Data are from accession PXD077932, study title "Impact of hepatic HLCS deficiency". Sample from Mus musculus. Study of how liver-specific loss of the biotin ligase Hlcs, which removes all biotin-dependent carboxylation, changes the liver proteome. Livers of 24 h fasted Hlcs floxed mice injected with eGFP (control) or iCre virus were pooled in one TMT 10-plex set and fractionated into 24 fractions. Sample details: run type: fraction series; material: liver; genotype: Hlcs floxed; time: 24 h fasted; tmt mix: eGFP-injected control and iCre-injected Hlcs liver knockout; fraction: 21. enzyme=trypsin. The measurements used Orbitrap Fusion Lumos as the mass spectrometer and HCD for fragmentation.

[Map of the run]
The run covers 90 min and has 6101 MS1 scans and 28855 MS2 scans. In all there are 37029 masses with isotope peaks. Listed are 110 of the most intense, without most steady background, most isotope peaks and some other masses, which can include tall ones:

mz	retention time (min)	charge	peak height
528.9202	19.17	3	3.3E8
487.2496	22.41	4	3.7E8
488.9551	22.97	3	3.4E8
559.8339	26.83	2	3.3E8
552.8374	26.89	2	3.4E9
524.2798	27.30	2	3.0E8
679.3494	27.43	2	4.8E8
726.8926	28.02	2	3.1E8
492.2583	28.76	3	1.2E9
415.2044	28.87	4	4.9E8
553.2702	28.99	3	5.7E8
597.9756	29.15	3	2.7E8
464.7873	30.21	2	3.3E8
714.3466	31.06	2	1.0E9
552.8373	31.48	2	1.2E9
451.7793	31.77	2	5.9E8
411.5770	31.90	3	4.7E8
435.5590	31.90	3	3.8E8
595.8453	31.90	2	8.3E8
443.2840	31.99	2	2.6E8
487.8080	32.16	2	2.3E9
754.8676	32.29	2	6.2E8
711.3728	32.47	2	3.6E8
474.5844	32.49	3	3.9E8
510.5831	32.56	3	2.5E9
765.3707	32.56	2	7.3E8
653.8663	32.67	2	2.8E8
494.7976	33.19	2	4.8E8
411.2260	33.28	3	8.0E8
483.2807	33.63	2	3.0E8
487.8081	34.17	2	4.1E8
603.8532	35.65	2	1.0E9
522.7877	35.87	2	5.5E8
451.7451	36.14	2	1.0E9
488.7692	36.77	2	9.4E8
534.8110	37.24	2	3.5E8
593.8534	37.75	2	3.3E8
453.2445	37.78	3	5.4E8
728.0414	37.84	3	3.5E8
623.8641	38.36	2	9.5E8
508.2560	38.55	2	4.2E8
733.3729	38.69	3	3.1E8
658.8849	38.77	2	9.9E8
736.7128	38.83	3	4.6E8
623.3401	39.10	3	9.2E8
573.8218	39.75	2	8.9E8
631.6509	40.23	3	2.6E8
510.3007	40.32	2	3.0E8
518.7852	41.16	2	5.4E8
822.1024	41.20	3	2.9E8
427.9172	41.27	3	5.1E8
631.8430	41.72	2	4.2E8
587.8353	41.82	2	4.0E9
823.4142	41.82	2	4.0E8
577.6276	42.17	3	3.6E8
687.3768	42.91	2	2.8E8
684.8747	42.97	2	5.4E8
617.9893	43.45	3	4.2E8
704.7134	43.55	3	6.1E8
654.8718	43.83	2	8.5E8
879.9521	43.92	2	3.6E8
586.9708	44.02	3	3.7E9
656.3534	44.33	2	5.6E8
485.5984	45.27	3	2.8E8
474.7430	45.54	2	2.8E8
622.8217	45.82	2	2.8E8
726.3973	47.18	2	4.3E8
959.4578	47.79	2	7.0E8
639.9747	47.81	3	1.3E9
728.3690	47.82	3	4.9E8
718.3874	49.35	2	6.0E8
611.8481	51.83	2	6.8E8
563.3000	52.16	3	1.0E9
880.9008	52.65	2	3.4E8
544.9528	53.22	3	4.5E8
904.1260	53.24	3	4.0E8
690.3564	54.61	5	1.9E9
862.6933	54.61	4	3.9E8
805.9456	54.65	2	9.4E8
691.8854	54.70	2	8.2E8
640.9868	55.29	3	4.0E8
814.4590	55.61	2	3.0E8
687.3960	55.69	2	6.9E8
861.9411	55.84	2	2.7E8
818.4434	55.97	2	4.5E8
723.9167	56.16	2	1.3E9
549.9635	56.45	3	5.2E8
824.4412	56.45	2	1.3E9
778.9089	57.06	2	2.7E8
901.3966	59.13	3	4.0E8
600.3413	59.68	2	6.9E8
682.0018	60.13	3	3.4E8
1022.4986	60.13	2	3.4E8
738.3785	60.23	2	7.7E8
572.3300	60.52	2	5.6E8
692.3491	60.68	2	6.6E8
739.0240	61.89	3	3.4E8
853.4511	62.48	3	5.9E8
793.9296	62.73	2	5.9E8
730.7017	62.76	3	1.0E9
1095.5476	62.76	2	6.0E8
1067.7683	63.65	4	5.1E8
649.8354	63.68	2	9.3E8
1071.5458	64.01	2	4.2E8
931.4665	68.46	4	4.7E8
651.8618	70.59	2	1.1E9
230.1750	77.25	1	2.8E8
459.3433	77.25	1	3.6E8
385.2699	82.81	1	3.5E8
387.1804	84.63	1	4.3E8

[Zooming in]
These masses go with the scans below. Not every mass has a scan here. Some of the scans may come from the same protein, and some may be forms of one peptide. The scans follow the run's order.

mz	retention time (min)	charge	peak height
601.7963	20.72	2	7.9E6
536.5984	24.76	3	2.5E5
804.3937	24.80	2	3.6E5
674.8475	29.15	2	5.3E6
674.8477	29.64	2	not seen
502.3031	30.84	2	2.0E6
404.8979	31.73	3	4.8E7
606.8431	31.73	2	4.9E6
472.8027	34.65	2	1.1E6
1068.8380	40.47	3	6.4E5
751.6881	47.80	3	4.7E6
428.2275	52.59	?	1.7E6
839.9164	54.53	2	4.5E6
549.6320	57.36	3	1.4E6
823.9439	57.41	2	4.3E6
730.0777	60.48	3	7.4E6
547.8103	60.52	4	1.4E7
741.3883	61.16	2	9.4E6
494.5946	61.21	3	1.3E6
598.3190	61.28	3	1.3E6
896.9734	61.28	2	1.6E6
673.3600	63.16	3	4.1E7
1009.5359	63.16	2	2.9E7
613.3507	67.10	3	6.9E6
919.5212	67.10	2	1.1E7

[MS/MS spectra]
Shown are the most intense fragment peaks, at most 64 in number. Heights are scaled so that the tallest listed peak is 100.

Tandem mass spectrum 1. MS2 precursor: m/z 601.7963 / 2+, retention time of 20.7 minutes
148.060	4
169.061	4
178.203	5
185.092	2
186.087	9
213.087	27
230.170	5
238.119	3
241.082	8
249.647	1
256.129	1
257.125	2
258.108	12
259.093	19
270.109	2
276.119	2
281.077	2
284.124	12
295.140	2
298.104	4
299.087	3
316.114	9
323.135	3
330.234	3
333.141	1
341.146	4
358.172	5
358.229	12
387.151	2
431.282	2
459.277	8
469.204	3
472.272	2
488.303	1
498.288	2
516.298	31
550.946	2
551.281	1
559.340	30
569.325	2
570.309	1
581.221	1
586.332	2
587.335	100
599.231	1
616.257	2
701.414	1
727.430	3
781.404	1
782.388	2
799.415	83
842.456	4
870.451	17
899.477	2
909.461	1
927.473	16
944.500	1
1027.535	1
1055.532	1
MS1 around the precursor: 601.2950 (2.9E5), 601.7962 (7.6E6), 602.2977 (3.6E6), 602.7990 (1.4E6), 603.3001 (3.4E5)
Identified fragments: y1 = 148.060 | y2 = 276.119 | y3 = 333.141 | y6 = 616.257 | b1 = 358.229 | b2 = 459.277 | b3 = 516.298 | b4 = 587.335 | b6 = 799.415 | b7 = 870.451 | b8 = 927.473 | b9 = 1055.532 | y2-H2O = 258.108 | y2-NH3 = 259.093 | y3-NH3 = 316.114 | y4-NH3 = 387.151 | y6-NH3 = 599.231 | b3-H2O = 498.288 | b4-H2O = 569.325 | b4-NH3 = 570.309 | b6-H2O = 781.404 | b6-NH3 = 782.388 | b8-H2O = 909.461 | a1 = 330.234 | a2 = 431.282 | a3 = 488.303 | a4 = 559.340 | a7 = 842.456 | a8 = 899.477 | a9 = 1027.535 | internal-PD-CO = 185.092 | internal-GQ = 186.087 | internal-PD = 213.087 | internal-AGQ = 257.125 | internal-APD = 284.124 | internal-GAPD = 341.146 | internal-PDAGQ = 469.204 | intact tag = 230.170
Proposed peptides:
- (tmt)-QTGAPDAGQE [very high, 99%]
Protein: T-complex protein 1 subunit gamma (Cct3, P80318)

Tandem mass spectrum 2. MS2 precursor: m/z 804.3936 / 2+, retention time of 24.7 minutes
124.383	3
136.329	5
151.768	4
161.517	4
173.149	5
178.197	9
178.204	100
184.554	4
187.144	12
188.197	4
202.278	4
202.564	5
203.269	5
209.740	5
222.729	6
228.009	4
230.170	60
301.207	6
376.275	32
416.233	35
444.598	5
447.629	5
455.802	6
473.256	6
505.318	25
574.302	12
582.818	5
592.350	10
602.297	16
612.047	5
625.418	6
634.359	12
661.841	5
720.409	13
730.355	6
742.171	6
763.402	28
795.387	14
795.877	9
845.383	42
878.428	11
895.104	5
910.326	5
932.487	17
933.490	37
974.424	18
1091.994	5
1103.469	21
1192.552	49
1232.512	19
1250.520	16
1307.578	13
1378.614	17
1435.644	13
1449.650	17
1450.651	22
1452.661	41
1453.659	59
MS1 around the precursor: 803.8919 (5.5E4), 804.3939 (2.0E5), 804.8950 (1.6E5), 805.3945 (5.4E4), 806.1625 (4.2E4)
Identified fragments: y1 = 376.275 | y2 = 505.318 | y3 = 634.359 | y4 = 763.402 | y5 = 878.428 | y8 = 1192.552 | y9 = 1307.578 | b1 = 301.207 | b2 = 416.233 | b3 = 473.256 | b4 = 602.297 | b5 = 730.355 | b6 = 845.383 | b7 = 974.424 | b8 = 1103.469 | b9 = 1232.512 | a4 = 574.302 | precursor-H2O(2+) = 795.387 | precursor-NH3(2+) = 795.877 | intact tag = 230.170
Proposed peptides:
- (tmt)-ADGEQDEEEK(tmt) [very high, 99%]
Protein: Cell division cycle and apoptosis regulator protein 1 (Ccar1, Q8CH18)

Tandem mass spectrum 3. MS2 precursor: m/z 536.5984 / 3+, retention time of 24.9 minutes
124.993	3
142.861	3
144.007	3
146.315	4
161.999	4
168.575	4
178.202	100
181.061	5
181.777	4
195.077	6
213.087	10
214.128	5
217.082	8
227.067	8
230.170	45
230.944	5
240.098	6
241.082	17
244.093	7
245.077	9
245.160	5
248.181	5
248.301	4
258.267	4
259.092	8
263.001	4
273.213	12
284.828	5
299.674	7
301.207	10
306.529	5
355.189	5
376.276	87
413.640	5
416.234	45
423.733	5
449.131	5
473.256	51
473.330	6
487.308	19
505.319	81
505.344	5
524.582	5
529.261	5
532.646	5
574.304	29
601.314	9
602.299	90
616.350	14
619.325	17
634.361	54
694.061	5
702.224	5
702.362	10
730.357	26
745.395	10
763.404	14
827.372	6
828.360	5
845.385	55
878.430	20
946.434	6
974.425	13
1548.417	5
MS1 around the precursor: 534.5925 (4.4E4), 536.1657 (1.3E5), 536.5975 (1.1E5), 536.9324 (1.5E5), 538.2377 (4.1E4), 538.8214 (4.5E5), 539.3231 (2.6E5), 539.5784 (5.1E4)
Same neutral mass as scan 2, in a different charge state and at about the same time. Shared peaks include that scan's b5, b6, b7, y1, y2, y3, y4 and y5.
Identified fragments: y1 = 376.276 | y2 = 505.319 | y3 = 634.361 | y4 = 763.404 | y5 = 878.430 | b1 = 301.207 | b2 = 416.234 | b3 = 473.256 | b4 = 602.299 | b5 = 730.357 | b6 = 845.385 | b7 = 974.425 | y2-H2O = 487.308 | y3-H2O = 616.350 | y4-H2O = 745.395 | b6-H2O = 827.372 | b6-NH3 = 828.360 | a1 = 273.213 | a4 = 574.304 | a5 = 702.362 | a7 = 946.434 | internal-DE-CO = 217.082 | internal-DE-H2O = 227.067 | internal-EE-H2O = 241.082 | internal-QD = 244.093 | internal-DE = 245.077 | internal-EE = 259.092 | intact tag = 230.170
Proposed peptides:
- (tmt)-ADGEQDEEEK(tmt) [very high, 99%]
Protein: Cell division cycle and apoptosis regulator protein 1 (Ccar1, Q8CH18)

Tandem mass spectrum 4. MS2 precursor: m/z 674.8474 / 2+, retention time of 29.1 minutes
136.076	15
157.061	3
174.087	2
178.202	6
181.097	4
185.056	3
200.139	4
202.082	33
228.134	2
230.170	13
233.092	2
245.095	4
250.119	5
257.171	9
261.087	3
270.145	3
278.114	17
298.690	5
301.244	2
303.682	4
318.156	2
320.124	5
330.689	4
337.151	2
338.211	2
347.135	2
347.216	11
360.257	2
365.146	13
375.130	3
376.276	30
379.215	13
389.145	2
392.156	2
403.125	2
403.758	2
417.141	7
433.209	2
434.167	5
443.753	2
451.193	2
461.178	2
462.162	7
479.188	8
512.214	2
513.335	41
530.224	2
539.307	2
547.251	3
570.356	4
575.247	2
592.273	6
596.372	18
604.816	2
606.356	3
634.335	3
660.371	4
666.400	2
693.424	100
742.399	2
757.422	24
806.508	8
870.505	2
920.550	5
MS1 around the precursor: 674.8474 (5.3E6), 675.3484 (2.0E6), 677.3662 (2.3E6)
Identified fragments: y1 = 376.276 | y2 = 513.335 | y3 = 660.371 | y4 = 757.422 | y4(2+) = 379.215 | y5 = 870.505 | b2 = 202.082 | b3 = 365.146 | b4 = 479.188 | b5 = 592.273 | y3-CH4SO = 596.372 | y4-CH4SO = 693.424 | y4-CH4SO(2+) = 347.216 | y5-CH4SO = 806.508 | y6-CH4SO = 920.550 | b2-NH3 = 185.056 | b3-H2O = 347.135 | b4-H2O = 461.178 | b4-NH3 = 462.162 | b5-NH3 = 575.247 | a2 = 174.087 | a3 = 337.151 | a4 = 451.193 | internal-NL-CO = 200.139 | internal-NL = 228.134 | internal-PM(ox) = 245.095 | internal-NY-CO = 250.119 | internal-NY = 278.114 | internal-NYN = 392.156 | imm(Y) = 136.076 | intact tag = 230.170
Proposed peptides:
- SNYNLPM(ox)HK(tmt) [very high, 99%]
Protein: Large ribosomal subunit protein uL4 (Rpl4, Q9D8E6)

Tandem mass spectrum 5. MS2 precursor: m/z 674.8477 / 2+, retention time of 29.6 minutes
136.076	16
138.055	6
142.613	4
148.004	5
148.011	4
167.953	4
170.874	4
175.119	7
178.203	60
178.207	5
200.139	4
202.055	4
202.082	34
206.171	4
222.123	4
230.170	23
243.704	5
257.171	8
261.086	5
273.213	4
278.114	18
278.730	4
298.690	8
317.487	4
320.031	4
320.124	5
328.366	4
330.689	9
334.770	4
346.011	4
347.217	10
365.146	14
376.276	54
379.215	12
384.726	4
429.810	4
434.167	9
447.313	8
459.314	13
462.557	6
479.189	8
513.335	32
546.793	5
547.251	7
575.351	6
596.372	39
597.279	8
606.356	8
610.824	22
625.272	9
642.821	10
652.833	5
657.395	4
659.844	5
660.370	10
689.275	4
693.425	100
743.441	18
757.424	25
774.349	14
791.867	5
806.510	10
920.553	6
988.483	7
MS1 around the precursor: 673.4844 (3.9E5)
The same precursor as scan 4. Shared peaks include scan 4's b2, b3, b4, y1, y2, y3, y4 and y4(2+).
Identified fragments: y1 = 376.276 | y2 = 513.335 | y3 = 660.370 | y4 = 757.424 | y4(2+) = 379.215 | b2 = 202.082 | b3 = 365.146 | b4 = 479.189 | y3-CH4SO = 596.372 | y4-CH4SO = 693.425 | y4-CH4SO(2+) = 347.217 | y5-CH4SO = 806.510 | y6-CH4SO = 920.553 | imm(Y) = 136.076 | intact tag = 230.170
Proposed peptides:
- SNYNLPM(ox)HK(tmt) [very high, 99%]
Protein: Large ribosomal subunit protein uL4 (Rpl4, Q9D8E6)

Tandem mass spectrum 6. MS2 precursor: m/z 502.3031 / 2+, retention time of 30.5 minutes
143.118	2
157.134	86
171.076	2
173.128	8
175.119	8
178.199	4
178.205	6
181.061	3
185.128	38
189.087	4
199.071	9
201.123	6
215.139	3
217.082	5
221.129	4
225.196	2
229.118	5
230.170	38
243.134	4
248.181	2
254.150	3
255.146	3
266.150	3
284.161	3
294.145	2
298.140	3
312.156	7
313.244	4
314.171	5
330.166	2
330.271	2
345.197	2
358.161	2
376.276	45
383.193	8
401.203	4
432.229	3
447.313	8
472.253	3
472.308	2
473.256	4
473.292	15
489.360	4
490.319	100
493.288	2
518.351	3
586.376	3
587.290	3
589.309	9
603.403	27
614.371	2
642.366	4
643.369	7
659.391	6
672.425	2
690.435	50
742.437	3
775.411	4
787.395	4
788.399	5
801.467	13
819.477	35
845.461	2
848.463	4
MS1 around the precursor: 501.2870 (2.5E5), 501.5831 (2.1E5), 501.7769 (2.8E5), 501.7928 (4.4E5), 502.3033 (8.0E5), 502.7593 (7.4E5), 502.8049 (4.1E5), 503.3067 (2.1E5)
Identified fragments: y1 = 376.276 | y2 = 490.319 | y3 = 603.403 | y4 = 690.435 | y5 = 819.477 | b2 = 185.128 | b3 = 314.171 | b4 = 401.203 | y2-H2O = 472.308 | y2-NH3 = 473.292 | y3-NH3 = 586.376 | y4-H2O = 672.425 | y5-H2O = 801.467 | b4-H2O = 383.193 | a2 = 157.134 | internal-SI-CO = 173.128 | internal-ES-CO = 189.087 | internal-ES-H2O = 199.071 | internal-SI = 201.123 | internal-IE-CO = 215.139 | internal-ES = 217.082 | internal-IE = 243.134 | internal-IES-H2O = 312.156 | internal-IES = 330.166 | intact tag = 230.170
Proposed peptides:
- AIESINK(tmt) [low, 50%]
- ALESLNK(tmt) [low, 50%]
Mass alone cannot separate the I and L versions.
Protein: Carboxypeptidase B2 (Cpb2, Q9JHH6) (or a close relative)

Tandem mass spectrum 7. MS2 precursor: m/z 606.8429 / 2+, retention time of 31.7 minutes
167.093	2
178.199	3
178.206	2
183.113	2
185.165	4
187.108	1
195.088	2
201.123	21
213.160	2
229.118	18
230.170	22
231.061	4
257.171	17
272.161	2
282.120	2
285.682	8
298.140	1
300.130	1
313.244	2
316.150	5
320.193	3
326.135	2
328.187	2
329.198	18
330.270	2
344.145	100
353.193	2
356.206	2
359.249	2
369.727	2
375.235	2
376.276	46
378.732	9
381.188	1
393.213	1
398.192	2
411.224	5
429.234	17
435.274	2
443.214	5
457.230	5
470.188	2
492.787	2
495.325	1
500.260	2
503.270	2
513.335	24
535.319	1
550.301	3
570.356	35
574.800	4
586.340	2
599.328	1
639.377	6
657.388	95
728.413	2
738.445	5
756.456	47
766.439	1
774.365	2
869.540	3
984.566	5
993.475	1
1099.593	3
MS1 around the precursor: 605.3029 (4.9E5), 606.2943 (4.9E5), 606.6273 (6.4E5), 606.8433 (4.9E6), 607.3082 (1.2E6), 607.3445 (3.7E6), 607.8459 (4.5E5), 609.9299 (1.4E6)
Identified fragments: y1 = 376.276 | y2 = 513.335 | y3 = 570.356 | y4 = 657.388 | y4(2+) = 329.198 | y5 = 756.456 | y5(2+) = 378.732 | y6 = 869.540 | y6(2+) = 435.274 | y7 = 984.566 | y7(2+) = 492.787 | y8 = 1099.593 | y8(2+) = 550.301 | b2 = 229.118 | b3 = 344.145 | b4 = 457.230 | y1-NH3 = 359.249 | y2-H2O = 495.325 | y4-H2O = 639.377 | y4-H2O(2+) = 320.193 | y5-H2O = 738.445 | y5-H2O(2+) = 369.727 | b3-H2O = 326.135 | a2 = 201.123 | a3 = 316.150 | a4 = 429.234 | internal-GH-CO = 167.093 | internal-IV-CO = 185.165 | internal-VS = 187.108 | internal-GH = 195.088 | internal-IV = 213.160 | internal-DD = 231.061 | internal-SGH = 282.120 | internal-DIV = 328.187 | internal-VSGH = 381.188 | internal-DDIV = 443.214 | intact tag = 230.170
Proposed peptides:
- IDDIVSGHK(tmt) [very high, 99%]
Protein: T-complex protein 1 subunit gamma (Cct3, P80318)

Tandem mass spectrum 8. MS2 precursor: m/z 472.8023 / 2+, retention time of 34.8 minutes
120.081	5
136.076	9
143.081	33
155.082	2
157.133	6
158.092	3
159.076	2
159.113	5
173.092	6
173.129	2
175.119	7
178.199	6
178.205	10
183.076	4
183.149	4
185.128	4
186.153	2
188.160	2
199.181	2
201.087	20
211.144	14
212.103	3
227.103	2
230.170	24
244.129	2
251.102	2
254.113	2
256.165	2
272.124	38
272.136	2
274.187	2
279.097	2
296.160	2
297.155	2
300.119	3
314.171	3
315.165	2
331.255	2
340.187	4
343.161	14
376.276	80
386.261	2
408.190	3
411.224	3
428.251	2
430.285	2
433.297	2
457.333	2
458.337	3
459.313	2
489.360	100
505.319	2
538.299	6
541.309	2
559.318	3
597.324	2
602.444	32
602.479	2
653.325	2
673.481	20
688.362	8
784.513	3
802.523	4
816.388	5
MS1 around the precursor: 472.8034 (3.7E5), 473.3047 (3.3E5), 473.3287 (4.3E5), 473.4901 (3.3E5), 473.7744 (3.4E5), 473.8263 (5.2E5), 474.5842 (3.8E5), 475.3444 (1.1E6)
Identified fragments: y1 = 376.276 | y2 = 489.360 | y3 = 602.444 | y4 = 673.481 | y5 = 802.523 | b2 = 143.081 | b3 = 272.124 | b4 = 343.161 | y5-H2O = 784.513 | b3-H2O = 254.113 | a3 = 244.129 | a4 = 315.165 | internal-AI-CO = 157.133 | internal-AE-CO = 173.092 | internal-AE-H2O = 183.076 | internal-AI = 185.128 | internal-AE = 201.087 | internal-EAI-H2O = 296.160 | internal-EAI = 314.171 | intact tag = 230.170
Proposed peptides:
- AAEAILK(tmt) [high, 95%]
Protein: Rabankyrin-5 (Ankfy1, Q810B6) (or a close relative)

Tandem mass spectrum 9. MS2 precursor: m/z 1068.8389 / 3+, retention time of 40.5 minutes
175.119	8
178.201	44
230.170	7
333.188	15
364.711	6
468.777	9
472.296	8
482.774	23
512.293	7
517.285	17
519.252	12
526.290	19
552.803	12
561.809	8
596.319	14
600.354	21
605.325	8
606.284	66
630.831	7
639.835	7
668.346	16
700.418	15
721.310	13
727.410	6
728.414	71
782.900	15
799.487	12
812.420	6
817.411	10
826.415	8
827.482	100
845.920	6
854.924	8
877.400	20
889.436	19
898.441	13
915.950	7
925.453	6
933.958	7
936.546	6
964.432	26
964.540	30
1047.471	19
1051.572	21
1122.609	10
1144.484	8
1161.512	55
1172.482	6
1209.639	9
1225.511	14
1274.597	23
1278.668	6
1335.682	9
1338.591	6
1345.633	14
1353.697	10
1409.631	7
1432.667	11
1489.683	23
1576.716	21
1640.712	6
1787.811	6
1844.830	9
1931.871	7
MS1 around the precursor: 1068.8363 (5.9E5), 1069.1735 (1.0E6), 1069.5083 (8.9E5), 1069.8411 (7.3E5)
Identified fragments: y1 = 175.119 | y3 = 333.188 | y5 = 519.252 | y6 = 606.284 | y7 = 721.310 | y9 = 877.400 | y10 = 964.432 | y12 = 1225.511 | y13 = 1338.591 | y14 = 1409.631 | y17 = 1640.712 | b2 = 472.296 | b3 = 600.354 | b4 = 728.414 | b5 = 827.482 | b6 = 964.540 | b6(2+) = 482.774 | b7 = 1051.572 | b7(2+) = 526.290 | b8 = 1122.609 | b8(2+) = 561.809 | b9 = 1209.639 | b9(2+) = 605.325 | b11 = 1353.697 | b13(2+) = 782.900 | b14(2+) = 826.415 | b15(2+) = 854.924 | b16(2+) = 898.441 | b17(2+) = 933.958 | y11-CH4SO = 1047.471 | y12-CH4SO = 1161.512 | y13-CH4SO = 1274.597 | y14-CH4SO = 1345.633 | y15-CH4SO = 1432.667 | y16-CH4SO = 1489.683 | y17-CH4SO = 1576.716 | y19-CH4SO = 1787.811 | y20-CH4SO = 1844.830 | y21-CH4SO = 1931.871 | b7-H2O(2+) = 517.285 | b8-H2O(2+) = 552.803 | b9-H2O(2+) = 596.319 | b10-H2O = 1278.668 | b10-H2O(2+) = 639.835 | b11-H2O = 1335.682 | b11-H2O(2+) = 668.346 | b14-H2O(2+) = 817.411 | b15-H2O(2+) = 845.920 | b16-H2O(2+) = 889.436 | b17-NH3(2+) = 925.453 | a4 = 700.418 | a5 = 799.487 | a6 = 936.546 | intact tag = 230.170
Proposed peptides:
- (tmt)-LEQQVHSASSGPNSGSAINM(ox)SGVDSGEGTR [very high, 99%]
Protein: Golgin subfamily A member 5 (Golga5, Q9QYE6)

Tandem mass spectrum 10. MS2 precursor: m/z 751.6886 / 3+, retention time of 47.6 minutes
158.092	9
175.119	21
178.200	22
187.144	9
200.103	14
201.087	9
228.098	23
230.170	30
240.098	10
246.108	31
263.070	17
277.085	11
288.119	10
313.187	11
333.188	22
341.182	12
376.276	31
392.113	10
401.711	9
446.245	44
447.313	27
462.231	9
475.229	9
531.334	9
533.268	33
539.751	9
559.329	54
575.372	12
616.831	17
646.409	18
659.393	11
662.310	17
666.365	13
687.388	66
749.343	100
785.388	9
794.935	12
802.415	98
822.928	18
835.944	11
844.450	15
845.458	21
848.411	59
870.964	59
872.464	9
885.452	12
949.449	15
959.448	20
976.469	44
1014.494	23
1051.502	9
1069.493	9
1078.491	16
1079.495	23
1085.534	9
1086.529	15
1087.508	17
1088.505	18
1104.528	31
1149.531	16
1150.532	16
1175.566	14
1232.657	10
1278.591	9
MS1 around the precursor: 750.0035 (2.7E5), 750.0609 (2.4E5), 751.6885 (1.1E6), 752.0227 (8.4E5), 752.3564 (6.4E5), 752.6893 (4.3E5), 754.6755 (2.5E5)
Identified fragments: y1 = 175.119 | y3 = 333.188 | y4 = 462.231 | y5 = 533.268 | y6 = 662.310 | y7 = 749.343 | y8 = 848.411 | y9 = 976.469 | y10 = 1104.528 | y11 = 1175.566 | b2 = 446.245 | b3 = 559.329 | b4 = 687.388 | b5 = 802.415 | b6 = 949.449 | b7 = 1078.491 | b8 = 1149.531 | y1-NH3 = 158.092 | y9-NH3 = 959.448 | y10-NH3 = 1087.508 | b5-NH3 = 785.388 | b6-CH4SO = 885.452 | b7-CH4SO = 1014.494 | b8-CH4SO = 1085.534 | a3 = 531.334 | a4 = 659.393 | internal-AQ = 200.103 | internal-EA = 201.087 | internal-DM(ox) = 263.070 | internal-M(ox)E = 277.085 | internal-SEA = 288.119 | internal-DM(ox)E = 392.113 | intact tag = 230.170 | y10-NH3 isotope = 1088.505 | b8 isotope = 1150.532
Proposed peptides:
- (tmt)-SELQDM(ox)EAQQVSEAESAR [very high, 99%]
Protein: Golgin subfamily A member 5 (Golga5, Q9QYE6)

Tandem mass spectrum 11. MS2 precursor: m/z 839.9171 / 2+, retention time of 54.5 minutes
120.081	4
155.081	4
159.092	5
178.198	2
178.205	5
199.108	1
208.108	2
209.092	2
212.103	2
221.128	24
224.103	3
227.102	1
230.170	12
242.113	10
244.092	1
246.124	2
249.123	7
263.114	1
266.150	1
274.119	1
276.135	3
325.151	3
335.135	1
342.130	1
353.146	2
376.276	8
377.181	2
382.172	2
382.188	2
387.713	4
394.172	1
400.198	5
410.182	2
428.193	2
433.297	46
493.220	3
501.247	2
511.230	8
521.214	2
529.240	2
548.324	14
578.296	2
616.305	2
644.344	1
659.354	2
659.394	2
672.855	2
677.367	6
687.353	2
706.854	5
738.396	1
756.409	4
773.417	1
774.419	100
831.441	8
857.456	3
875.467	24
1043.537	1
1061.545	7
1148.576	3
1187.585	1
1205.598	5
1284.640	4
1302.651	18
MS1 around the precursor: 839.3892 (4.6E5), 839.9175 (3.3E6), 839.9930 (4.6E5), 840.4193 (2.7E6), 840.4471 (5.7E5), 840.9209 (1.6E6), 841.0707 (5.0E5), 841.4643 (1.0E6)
Identified fragments: -
Proposed peptides: unassigned

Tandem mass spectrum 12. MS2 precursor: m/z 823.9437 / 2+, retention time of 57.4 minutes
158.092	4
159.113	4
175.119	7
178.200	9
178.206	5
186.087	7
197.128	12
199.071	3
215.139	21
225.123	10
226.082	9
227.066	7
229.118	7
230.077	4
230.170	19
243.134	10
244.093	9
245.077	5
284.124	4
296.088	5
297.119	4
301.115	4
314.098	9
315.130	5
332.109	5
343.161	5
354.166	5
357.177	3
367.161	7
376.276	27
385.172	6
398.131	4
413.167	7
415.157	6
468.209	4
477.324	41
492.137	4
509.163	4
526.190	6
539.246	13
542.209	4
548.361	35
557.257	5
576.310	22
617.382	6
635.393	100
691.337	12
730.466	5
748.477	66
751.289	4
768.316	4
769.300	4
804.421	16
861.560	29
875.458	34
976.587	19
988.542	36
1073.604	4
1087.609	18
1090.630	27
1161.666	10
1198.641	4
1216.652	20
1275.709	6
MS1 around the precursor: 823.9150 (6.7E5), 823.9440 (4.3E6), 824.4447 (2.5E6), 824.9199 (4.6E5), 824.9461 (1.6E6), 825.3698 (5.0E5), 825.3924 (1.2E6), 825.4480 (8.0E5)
Identified fragments: y1 = 376.276 | y2 = 477.324 | y3 = 548.361 | y4 = 635.393 | y5 = 748.477 | y6 = 861.560 | y7 = 976.587 | y8 = 1090.630 | y9 = 1161.666 | y10 = 1275.709 | b2 = 243.134 | b5 = 557.257 | y4-H2O = 617.382 | y5-H2O = 730.466 | y8-NH3 = 1073.604 | b2-H2O = 225.123 | b3-H2O = 354.166 | b4-H2O = 468.209 | b5-H2O = 539.246 | b7-H2O = 768.316 | b7-NH3 = 769.300 | a2 = 215.139 | internal-NA-CO = 158.092 | internal-NA = 186.087 | internal-EN-H2O = 226.082 | internal-DL = 229.118 | internal-ND = 230.077 | internal-EN = 244.093 | internal-ENA-H2O = 297.119 | internal-AND = 301.115 | internal-ENA = 315.130 | internal-NDL = 343.161 | internal-LEN = 357.177 | internal-NAND = 415.157 | intact tag = 230.170
Proposed peptides:
- ELENANDLLSATK(tmt) [very high, 99%]
Protein: Nucleoprotein TPR (Tpr, F6ZDS4)

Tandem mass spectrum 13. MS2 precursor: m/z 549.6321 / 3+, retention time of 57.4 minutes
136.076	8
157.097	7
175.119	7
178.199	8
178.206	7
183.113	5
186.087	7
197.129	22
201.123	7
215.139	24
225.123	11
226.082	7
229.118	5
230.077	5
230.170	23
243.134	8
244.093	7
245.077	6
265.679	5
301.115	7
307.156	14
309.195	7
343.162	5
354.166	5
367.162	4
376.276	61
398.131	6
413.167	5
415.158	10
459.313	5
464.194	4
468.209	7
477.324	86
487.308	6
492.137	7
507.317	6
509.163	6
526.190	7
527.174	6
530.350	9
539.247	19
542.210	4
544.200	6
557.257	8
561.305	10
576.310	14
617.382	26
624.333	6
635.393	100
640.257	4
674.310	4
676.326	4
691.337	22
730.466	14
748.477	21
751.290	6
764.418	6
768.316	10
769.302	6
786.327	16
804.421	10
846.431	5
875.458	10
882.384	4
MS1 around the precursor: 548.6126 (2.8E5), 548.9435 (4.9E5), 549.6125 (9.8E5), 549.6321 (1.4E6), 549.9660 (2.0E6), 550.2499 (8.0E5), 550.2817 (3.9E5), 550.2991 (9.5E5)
The same neutral mass as scan 12, in a different charge state and at about the same time. The peaks in common include that scan's b2, b5, y1, y2, y4 and y5.
Identified fragments: y1 = 376.276 | y2 = 477.324 | y4 = 635.393 | y5 = 748.477 | b2 = 243.134 | b5 = 557.257 | b7 = 786.327 | y2-H2O = 459.313 | y3-H2O = 530.350 | y3-H2O(2+) = 265.679 | y4-H2O = 617.382 | y4-H2O(2+) = 309.195 | y5-H2O = 730.466 | b2-H2O = 225.123 | b3-H2O = 354.166 | b4-H2O = 468.209 | b5-H2O = 539.247 | b7-H2O = 768.316 | b7-NH3 = 769.302 | b8-NH3 = 882.384 | a2 = 215.139 | internal-LS-H2O = 183.113 | internal-NA = 186.087 | internal-LS = 201.123 | internal-EN-H2O = 226.082 | internal-DL = 229.118 | internal-ND = 230.077 | internal-EN = 244.093 | internal-AND = 301.115 | internal-NDL = 343.162 | internal-NAND = 415.158 | intact tag = 230.170
Proposed peptides:
- ELENANDLLSATK(tmt) [very high, 99%]
Protein: Nucleoprotein TPR (Tpr, F6ZDS4)

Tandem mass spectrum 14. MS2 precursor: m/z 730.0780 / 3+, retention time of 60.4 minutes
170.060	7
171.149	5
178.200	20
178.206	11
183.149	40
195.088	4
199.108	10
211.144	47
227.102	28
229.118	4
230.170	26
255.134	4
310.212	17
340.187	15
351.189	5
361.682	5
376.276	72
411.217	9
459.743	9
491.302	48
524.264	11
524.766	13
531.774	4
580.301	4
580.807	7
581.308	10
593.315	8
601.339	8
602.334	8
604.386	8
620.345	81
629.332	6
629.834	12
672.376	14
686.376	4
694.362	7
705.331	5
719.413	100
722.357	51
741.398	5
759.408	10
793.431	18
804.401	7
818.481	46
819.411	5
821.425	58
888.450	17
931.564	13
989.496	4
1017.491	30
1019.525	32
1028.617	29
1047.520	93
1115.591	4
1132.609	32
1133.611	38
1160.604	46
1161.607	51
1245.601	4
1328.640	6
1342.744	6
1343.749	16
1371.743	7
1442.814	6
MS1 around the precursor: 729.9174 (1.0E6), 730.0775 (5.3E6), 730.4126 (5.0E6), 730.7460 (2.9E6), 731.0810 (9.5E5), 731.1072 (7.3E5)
Identified fragments: y1 = 376.276 | y2 = 491.302 | y3 = 620.345 | y4 = 719.413 | y5 = 818.481 | y6 = 931.564 | y7 = 1028.617 | b2 = 195.088 | b3 = 351.189 | b5 = 593.315 | b6 = 722.357 | b6(2+) = 361.682 | b7 = 821.425 | b7(2+) = 411.217 | b8(2+) = 459.743 | b9 = 1047.520 | b9(2+) = 524.264 | b10 = 1160.604 | b10(2+) = 580.807 | b11(2+) = 629.332 | y3-H2O = 602.334 | b6-NH3 = 705.331 | b7-NH3 = 804.401 | a6 = 694.362 | a7 = 793.431 | a9 = 1019.525 | a10 = 1132.609 | internal-LP-CO = 183.149 | internal-PE-CO = 199.108 | internal-LP = 211.144 | internal-PE = 227.102 | internal-EV = 229.118 | internal-PLV = 310.212 | internal-PEL = 340.187 | intact tag = 230.170 | b9(2+) isotope = 524.766 | a10 isotope = 1133.611 | b10 isotope = 1161.607
Proposed peptides:
- GHRIEEVPELPLVVEDK(tmt) [very high, 99%]
Protein: Large ribosomal subunit protein uL4 (Rpl4, Q9D8E6)

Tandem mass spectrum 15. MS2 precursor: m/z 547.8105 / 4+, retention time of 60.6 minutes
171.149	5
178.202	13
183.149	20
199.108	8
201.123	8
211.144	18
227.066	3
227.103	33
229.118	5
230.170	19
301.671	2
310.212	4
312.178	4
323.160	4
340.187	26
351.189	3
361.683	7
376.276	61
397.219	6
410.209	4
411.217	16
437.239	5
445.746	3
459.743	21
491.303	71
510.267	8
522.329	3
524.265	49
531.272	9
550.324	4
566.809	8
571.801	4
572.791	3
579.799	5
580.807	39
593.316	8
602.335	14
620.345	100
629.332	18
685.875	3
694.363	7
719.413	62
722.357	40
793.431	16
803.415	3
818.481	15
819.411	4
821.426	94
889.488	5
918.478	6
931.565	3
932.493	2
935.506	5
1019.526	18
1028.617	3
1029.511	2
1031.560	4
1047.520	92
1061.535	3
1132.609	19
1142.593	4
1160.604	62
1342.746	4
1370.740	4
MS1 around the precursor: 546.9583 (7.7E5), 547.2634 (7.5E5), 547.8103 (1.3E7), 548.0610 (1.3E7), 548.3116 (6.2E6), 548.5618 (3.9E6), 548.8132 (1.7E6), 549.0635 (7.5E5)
The same neutral mass as scan 14, at another charge and at about the same time. Recurring here: scan 14's b11(2+), y1, y2, y3, y4, y5, y6 and y7.
Identified fragments: y1 = 376.276 | y2 = 491.303 | y3 = 620.345 | y4 = 719.413 | y5 = 818.481 | y6 = 931.565 | y7 = 1028.617 | b3 = 351.189 | b5 = 593.316 | b6 = 722.357 | b6(2+) = 361.683 | b7 = 821.426 | b7(2+) = 411.217 | b8 = 918.478 | b8(2+) = 459.743 | b9 = 1047.520 | b9(2+) = 524.265 | b10 = 1160.604 | b10(2+) = 580.807 | b11(2+) = 629.332 | b12 = 1370.740 | b12(2+) = 685.875 | y3-H2O = 602.335 | y3-H2O(2+) = 301.671 | b7-H2O = 803.415 | b9-H2O = 1029.511 | b10-H2O = 1142.593 | b10-H2O(2+) = 571.801 | a6 = 694.363 | a7 = 793.431 | a9 = 1019.526 | a10 = 1132.609 | a12 = 1342.746 | internal-LP-CO = 183.149 | internal-PE-CO = 199.108 | internal-EV-CO = 201.123 | internal-LP = 211.144 | internal-PE = 227.103 | internal-EV = 229.118 | internal-PLV = 310.212 | internal-PEL = 340.187 | internal-PELP = 437.239 | internal-PELPL = 550.324 | intact tag = 230.170
Proposed peptides:
- GHRIEEVPELPLVVEDK(tmt) [very high, 99%]
Protein: Large ribosomal subunit protein uL4 (Rpl4, Q9D8E6)

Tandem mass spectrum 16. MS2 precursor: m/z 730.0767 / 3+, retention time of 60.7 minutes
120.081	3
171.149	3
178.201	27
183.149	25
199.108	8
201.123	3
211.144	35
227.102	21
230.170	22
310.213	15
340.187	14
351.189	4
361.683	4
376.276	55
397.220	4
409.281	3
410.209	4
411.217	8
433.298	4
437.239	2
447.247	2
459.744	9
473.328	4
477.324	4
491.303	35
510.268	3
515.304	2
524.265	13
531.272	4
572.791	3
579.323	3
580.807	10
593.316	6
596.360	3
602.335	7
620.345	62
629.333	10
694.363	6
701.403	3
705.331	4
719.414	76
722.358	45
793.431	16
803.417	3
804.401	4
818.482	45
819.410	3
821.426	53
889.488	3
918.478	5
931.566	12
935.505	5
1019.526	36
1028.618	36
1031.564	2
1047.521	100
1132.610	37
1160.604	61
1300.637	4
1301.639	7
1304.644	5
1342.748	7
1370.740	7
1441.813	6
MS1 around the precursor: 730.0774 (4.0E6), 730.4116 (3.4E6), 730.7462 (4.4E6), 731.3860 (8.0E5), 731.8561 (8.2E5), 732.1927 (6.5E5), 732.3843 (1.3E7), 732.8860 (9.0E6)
The same precursor as scan 14 and at about the same time. Recurring here: scan 14's b11(2+), y1, y2, y3, y4, y5, y6 and y7.
Identified fragments: y1 = 376.276 | y2 = 491.303 | y3 = 620.345 | y4 = 719.414 | y5 = 818.482 | y6 = 931.566 | y7 = 1028.618 | b3 = 351.189 | b5 = 593.316 | b6 = 722.358 | b6(2+) = 361.683 | b7 = 821.426 | b7(2+) = 411.217 | b8 = 918.478 | b8(2+) = 459.744 | b9 = 1047.521 | b9(2+) = 524.265 | b10 = 1160.604 | b10(2+) = 580.807 | b11(2+) = 629.333 | b12 = 1370.740 | y3-H2O = 602.335 | y4-H2O = 701.403 | b4-NH3 = 447.247 | b6-NH3 = 705.331 | b7-H2O = 803.417 | b7-NH3 = 804.401 | a6 = 694.363 | a7 = 793.431 | a9 = 1019.526 | a10 = 1132.610 | a12 = 1342.748 | internal-LP-CO = 183.149 | internal-PE-CO = 199.108 | internal-LP = 211.144 | internal-PE = 227.102 | internal-PLV = 310.213 | internal-PEL = 340.187 | internal-PLVV = 409.281 | internal-PELP = 437.239 | intact tag = 230.170
Proposed peptides:
- GHRIEEVPELPLVVEDK(tmt) [very high, 99%]
Protein: Large ribosomal subunit protein uL4 (Rpl4, Q9D8E6)

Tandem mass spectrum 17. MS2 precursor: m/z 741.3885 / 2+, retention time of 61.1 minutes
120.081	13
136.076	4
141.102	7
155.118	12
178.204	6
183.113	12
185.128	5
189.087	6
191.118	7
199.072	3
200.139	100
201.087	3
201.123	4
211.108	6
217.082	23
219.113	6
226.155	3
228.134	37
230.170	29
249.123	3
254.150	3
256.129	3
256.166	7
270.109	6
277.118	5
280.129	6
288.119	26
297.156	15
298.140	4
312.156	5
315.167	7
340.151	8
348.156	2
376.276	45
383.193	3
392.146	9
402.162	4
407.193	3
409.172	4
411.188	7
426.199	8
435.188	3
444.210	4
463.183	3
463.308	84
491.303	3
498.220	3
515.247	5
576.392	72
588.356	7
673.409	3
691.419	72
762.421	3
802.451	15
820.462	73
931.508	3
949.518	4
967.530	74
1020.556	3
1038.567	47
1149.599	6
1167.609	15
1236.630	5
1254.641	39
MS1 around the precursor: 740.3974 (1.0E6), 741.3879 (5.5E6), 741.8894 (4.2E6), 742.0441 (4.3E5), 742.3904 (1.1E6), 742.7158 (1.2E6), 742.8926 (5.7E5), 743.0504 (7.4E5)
Identified fragments: y1 = 376.276 | y2 = 463.308 | y3 = 576.392 | y4 = 691.419 | y5 = 820.462 | y6 = 967.530 | y7 = 1038.567 | y8 = 1167.609 | y9 = 1254.641 | b2 = 228.134 | b3 = 315.167 | b4 = 444.210 | b5 = 515.247 | y4-H2O = 673.409 | y5-H2O = 802.451 | y6-H2O = 949.518 | y7-H2O = 1020.556 | y8-H2O = 1149.599 | y9-H2O = 1236.630 | b2-NH3 = 211.108 | b3-H2O = 297.156 | b3-NH3 = 298.140 | b4-H2O = 426.199 | b5-NH3 = 498.220 | a2 = 200.139 | internal-IS-H2O = 183.113 | internal-SE-CO = 189.087 | internal-AF-CO = 191.118 | internal-SE-H2O = 199.072 | internal-EA = 201.087 | internal-IS = 201.123 | internal-SE = 217.082 | internal-AF = 219.113 | internal-FE-CO = 249.123 | internal-SEA-H2O = 270.109 | internal-FE = 277.118 | internal-SEA = 288.119 | internal-EAF = 348.156 | internal-FED = 392.146 | internal-SEAF = 435.188 | internal-AFED = 463.183 | imm(F) = 120.081 | intact tag = 230.170
Proposed peptides:
- NISEAFEDLSK(tmt) [very high, 99%]
Protein: Vacuolar protein-sorting-associated protein 36 (Vps36, Q91XD6)

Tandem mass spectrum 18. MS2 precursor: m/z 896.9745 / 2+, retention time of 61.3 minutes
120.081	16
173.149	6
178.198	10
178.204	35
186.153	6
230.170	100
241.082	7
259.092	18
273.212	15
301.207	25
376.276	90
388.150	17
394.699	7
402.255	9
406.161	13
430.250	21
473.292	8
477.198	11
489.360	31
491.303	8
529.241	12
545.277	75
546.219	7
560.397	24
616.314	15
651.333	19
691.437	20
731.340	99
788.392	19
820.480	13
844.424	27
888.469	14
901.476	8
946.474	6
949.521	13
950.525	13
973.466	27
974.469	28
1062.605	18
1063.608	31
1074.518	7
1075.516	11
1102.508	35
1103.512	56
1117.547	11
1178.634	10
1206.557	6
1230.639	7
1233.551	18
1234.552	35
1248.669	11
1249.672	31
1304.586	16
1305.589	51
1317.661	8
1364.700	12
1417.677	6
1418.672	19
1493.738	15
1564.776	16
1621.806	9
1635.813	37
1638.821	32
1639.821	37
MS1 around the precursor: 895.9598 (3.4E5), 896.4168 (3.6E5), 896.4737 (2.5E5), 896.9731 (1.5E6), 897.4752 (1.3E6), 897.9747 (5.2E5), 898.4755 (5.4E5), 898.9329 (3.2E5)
Identified fragments: y1 = 376.276 | y2 = 489.360 | y3 = 560.397 | y4 = 691.437 | y5 = 820.480 | y6 = 949.521 | y7 = 1062.605 | y9 = 1248.669 | b1 = 301.207 | b2 = 430.250 | b3 = 545.277 | b4 = 616.314 | b5 = 731.340 | b6 = 844.424 | b7 = 973.466 | b8 = 1102.508 | b9 = 1233.551 | b10 = 1304.586 | b11 = 1417.677 | a1 = 273.212 | a2 = 402.255 | a8 = 1074.518 | internal-EE-H2O = 241.082 | internal-EE = 259.092 | intact tag = 230.170 | y6 isotope = 950.525 | b7 isotope = 974.469
Proposed peptides:
- (tmt)-AEDADIEEMALK(tmt) [very high, 99%]
Protein: O-phosphoseryl-tRNA(Sec) selenium transferase (Sepsecs, Q6P6M7)

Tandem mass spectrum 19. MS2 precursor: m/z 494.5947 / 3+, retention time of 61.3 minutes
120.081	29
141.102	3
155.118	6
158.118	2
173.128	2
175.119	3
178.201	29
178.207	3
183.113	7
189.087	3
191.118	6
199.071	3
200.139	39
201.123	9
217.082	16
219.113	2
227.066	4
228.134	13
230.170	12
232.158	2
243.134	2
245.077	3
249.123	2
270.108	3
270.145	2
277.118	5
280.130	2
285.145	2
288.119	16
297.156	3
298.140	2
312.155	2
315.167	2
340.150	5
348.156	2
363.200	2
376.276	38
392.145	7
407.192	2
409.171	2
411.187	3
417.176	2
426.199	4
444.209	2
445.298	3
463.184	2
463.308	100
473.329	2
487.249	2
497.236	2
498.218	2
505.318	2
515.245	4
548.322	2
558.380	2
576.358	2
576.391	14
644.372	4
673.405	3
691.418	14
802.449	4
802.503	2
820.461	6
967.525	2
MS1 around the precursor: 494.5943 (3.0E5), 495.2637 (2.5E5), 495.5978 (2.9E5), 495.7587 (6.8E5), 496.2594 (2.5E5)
The same neutral mass as scan 17, in a different charge state and at about the same time. Recurring here: scan 17's b4, b5, y1, y2, y3, y4, y5 and y6.
Identified fragments: y1 = 376.276 | y2 = 463.308 | y2(2+) = 232.158 | y3 = 576.391 | y4 = 691.418 | y5 = 820.461 | y6 = 967.525 | b2 = 228.134 | b3 = 315.167 | b4 = 444.209 | b5 = 515.245 | y2-H2O = 445.298 | y3-H2O = 558.380 | y4-H2O = 673.405 | y5-H2O = 802.449 | b3-H2O = 297.156 | b3-NH3 = 298.140 | b4-H2O = 426.199 | b5-H2O = 497.236 | b5-NH3 = 498.218 | a2 = 200.139 | a5 = 487.249 | internal-IS-CO = 173.128 | internal-IS-H2O = 183.113 | internal-SE-CO = 189.087 | internal-AF-CO = 191.118 | internal-SE-H2O = 199.071 | internal-IS = 201.123 | internal-SE = 217.082 | internal-AF = 219.113 | internal-ED-H2O = 227.066 | internal-ED = 245.077 | internal-FE-CO = 249.123 | internal-SEA-H2O = 270.108 | internal-FE = 277.118 | internal-SEA = 288.119 | internal-EAF = 348.156 | internal-FED = 392.145 | internal-AFED = 463.184 | imm(F) = 120.081 | intact tag = 230.170
Proposed peptides:
- NISEAFEDLSK(tmt) [very high, 99%]
Protein: Vacuolar protein-sorting-associated protein 36 (Vps36, Q91XD6)

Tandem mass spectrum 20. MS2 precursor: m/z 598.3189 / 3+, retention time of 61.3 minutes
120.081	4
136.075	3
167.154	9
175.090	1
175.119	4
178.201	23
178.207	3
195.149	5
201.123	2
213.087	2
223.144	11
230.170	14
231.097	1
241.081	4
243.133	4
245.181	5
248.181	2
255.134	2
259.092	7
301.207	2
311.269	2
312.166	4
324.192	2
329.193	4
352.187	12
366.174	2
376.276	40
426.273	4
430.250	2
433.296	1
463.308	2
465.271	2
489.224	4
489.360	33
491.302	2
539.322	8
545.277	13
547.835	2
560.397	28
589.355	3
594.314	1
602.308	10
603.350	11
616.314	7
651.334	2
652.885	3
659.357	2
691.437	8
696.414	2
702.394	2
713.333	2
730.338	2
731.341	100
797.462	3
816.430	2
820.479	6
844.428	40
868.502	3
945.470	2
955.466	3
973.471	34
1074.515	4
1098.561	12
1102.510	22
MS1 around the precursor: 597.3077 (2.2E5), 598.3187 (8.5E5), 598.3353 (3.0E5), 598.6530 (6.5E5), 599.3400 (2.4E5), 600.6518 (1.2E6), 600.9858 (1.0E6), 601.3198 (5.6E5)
The same neutral mass as scan 18, in a different charge state and at about the same time. Shared peaks include that scan's b6, b7, b8, y1, y2, y3, y4 and y5.
Identified fragments: y1 = 376.276 | y2 = 489.360 | y2(2+) = 245.181 | y3 = 560.397 | y4 = 691.437 | y5 = 820.479 | b1 = 301.207 | b2 = 430.250 | b3 = 545.277 | b4 = 616.314 | b5 = 731.341 | b6 = 844.428 | b7 = 973.471 | b8 = 1102.510 | b5-H2O = 713.333 | b7-H2O = 955.466 | a6 = 816.430 | a7 = 945.470 | a8 = 1074.515 | internal-EE-CO = 231.097 | internal-EE-H2O = 241.081 | internal-IE = 243.133 | internal-EE = 259.092 | intact tag = 230.170
Proposed peptides:
- (tmt)-AEDADIEEMALK(tmt) [very high, 99%]
Protein: O-phosphoseryl-tRNA(Sec) selenium transferase (Sepsecs, Q6P6M7)

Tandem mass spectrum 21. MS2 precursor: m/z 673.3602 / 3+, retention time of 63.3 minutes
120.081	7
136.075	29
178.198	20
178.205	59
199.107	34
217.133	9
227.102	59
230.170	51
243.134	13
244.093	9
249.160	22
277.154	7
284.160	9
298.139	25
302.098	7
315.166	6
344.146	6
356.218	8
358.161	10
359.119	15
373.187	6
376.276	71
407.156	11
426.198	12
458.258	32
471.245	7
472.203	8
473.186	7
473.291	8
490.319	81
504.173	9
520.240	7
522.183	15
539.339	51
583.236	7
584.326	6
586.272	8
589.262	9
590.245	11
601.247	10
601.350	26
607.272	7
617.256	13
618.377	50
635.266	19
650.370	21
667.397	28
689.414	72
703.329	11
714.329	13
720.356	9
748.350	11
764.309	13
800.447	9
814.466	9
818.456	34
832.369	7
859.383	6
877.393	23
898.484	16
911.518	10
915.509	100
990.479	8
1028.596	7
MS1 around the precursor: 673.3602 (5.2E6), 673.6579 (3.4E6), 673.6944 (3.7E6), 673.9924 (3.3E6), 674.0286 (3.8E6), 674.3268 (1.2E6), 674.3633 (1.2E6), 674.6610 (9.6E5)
Identified fragments: y1 = 376.276 | y2 = 490.319 | y3 = 618.377 | y4 = 689.414 | y5 = 818.456 | y6 = 915.509 | y6(2+) = 458.258 | y7 = 1028.596 | b2 = 277.154 | b5 = 520.240 | b6 = 635.266 | b7 = 748.350 | b8 = 877.393 | b9 = 990.479 | y2-NH3 = 473.291 | y3-NH3 = 601.350 | y5-H2O = 800.447 | y6-NH3 = 898.484 | b6-H2O = 617.256 | b8-H2O = 859.383 | a2 = 249.160 | a6 = 607.272 | a7 = 720.356 | internal-PE-CO = 199.107 | internal-PE = 227.102 | internal-IE = 243.134 | internal-GAD = 244.093 | internal-PEA = 298.139 | internal-ADD = 302.098 | internal-DDI = 344.146 | internal-IEL = 356.218 | internal-DIE = 358.161 | internal-GADD = 359.119 | internal-YGAD = 407.156 | internal-PEAQ = 426.198 | internal-DIEL = 471.245 | internal-DDIE = 473.186 | imm(Y) = 136.075 | intact tag = 230.170
Proposed peptides:
- IYGADDIELLPEAQNK(tmt) [very high, 99%]
Protein: C-1-tetrahydrofolate synthase, cytoplasmic (Mthfd1, Q922D8)

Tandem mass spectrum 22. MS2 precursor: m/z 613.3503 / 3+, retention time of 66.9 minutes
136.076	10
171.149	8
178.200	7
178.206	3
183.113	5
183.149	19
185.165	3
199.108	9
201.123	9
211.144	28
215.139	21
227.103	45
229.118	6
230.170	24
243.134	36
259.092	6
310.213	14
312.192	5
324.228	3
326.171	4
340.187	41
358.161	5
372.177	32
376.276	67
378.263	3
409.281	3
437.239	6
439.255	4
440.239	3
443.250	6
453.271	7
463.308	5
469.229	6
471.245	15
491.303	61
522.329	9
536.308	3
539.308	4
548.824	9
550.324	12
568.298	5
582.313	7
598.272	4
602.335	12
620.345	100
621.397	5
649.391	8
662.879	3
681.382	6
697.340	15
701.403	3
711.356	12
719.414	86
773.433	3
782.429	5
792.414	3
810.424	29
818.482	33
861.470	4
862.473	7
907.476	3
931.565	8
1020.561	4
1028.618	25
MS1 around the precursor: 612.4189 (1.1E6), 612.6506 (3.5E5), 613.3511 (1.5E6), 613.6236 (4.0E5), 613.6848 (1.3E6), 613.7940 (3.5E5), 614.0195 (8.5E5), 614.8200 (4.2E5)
Compared with scan 16, the neutral mass is about 350.18 Da lighter. Recurring here: scan 16's y1, y2, y3, y4, y5, y6 and y7. Shifted by that mass: that scan's b5 to 243.134 (b2 here), b6 to 372.177 (b3 here), b7 to 471.245 (b4 here), b8 to 568.298 (b5 here), b9 to 697.340 (b6 here).
Identified fragments: y1 = 376.276 | y2 = 491.303 | y3 = 620.345 | y4 = 719.414 | y5 = 818.482 | y6 = 931.565 | y7 = 1028.618 | b2 = 243.134 | b3 = 372.177 | b4 = 471.245 | b5 = 568.298 | b6 = 697.340 | b7 = 810.424 | b8 = 907.476 | b9 = 1020.561 | y3-H2O = 602.335 | y4-H2O = 701.403 | b7-H2O = 792.414 | a2 = 215.139 | a4 = 443.250 | a7 = 782.429 | internal-LP-CO = 183.149 | internal-PE-CO = 199.108 | internal-EV-CO = 201.123 | internal-LP = 211.144 | internal-PE = 227.103 | internal-EV = 229.118 | internal-EE = 259.092 | internal-PLV = 310.213 | internal-LPL = 324.228 | internal-EVP = 326.171 | internal-PEL = 340.187 | internal-EEV = 358.161 | internal-PLVV = 409.281 | internal-PELP = 437.239 | internal-VPEL = 439.255 | internal-ELPL = 453.271 | internal-PELPL = 550.324 | internal-PELPLV = 649.391 | intact tag = 230.170
Proposed peptides:
- IEEVPELPLVVEDK(tmt) [very high, 99%]
Protein: Large ribosomal subunit protein uL4 (Rpl4, Q9D8E6)

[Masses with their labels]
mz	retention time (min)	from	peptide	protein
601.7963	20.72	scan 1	(tmt)-QTGAPDAGQE	Cct3
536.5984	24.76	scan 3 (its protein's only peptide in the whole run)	(tmt)-ADGEQDEEEK(tmt)	Ccar1 (rests on one peptide)
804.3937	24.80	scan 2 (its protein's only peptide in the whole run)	(tmt)-ADGEQDEEEK(tmt)	Ccar1 (rests on one peptide)
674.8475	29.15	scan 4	SNYNLPM(ox)HK(tmt)	Rpl4
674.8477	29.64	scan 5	SNYNLPM(ox)HK(tmt)	Rpl4
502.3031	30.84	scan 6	AIESINK(tmt) (I or L uncertain)	Cpb2 (or a close relative)
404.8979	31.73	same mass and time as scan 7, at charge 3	IDDIVSGHK(tmt)	Cct3
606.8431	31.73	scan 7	IDDIVSGHK(tmt)	Cct3
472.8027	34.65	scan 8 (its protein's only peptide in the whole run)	AAEAILK(tmt)	Ankfy1 (or a close relative) (rests on one peptide)
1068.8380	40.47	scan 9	(tmt)-LEQQVHSASSGPNSGSAINM(ox)SGVDSGEGTR	Golga5
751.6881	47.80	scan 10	(tmt)-SELQDM(ox)EAQQVSEAESAR	Golga5
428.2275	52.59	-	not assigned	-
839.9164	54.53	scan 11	not assigned	-
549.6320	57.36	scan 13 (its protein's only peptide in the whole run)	ELENANDLLSATK(tmt)	Tpr (rests on one peptide)
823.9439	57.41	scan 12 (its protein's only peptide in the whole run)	ELENANDLLSATK(tmt)	Tpr (rests on one peptide)
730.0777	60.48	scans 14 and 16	GHRIEEVPELPLVVEDK(tmt)	Rpl4
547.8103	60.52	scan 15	GHRIEEVPELPLVVEDK(tmt)	Rpl4
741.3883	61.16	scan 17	NISEAFEDLSK(tmt)	Vps36
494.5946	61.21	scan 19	NISEAFEDLSK(tmt)	Vps36
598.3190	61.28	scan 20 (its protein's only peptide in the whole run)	(tmt)-AEDADIEEMALK(tmt)	Sepsecs (rests on one peptide)
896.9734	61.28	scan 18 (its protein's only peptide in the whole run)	(tmt)-AEDADIEEMALK(tmt)	Sepsecs (rests on one peptide)
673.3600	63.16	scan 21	IYGADDIELLPEAQNK(tmt)	Mthfd1
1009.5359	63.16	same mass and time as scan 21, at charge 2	IYGADDIELLPEAQNK(tmt)	Mthfd1
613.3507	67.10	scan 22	IEEVPELPLVVEDK(tmt)	Rpl4
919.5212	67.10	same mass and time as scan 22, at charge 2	IEEVPELPLVVEDK(tmt)	Rpl4

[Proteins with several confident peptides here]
- Scans 1 and 7: 2 peptides of T-complex protein 1 subunit gamma (Cct3, P80318). These scans cover residues 519-527 and 536-545 of its 545 residues.
- Scans 4, 5, 14, 15, 16 and 22: 3 peptides of Large ribosomal subunit protein uL4 (Rpl4, Q9D8E6). These scans cover residues 141-157 and 275-283 of its 419 residues.
- Scans 9 and 10: 2 peptides of Golgin subfamily A member 5 (Golga5, Q9QYE6). These scans cover residues 492-509 and 620-649 of its 729 residues.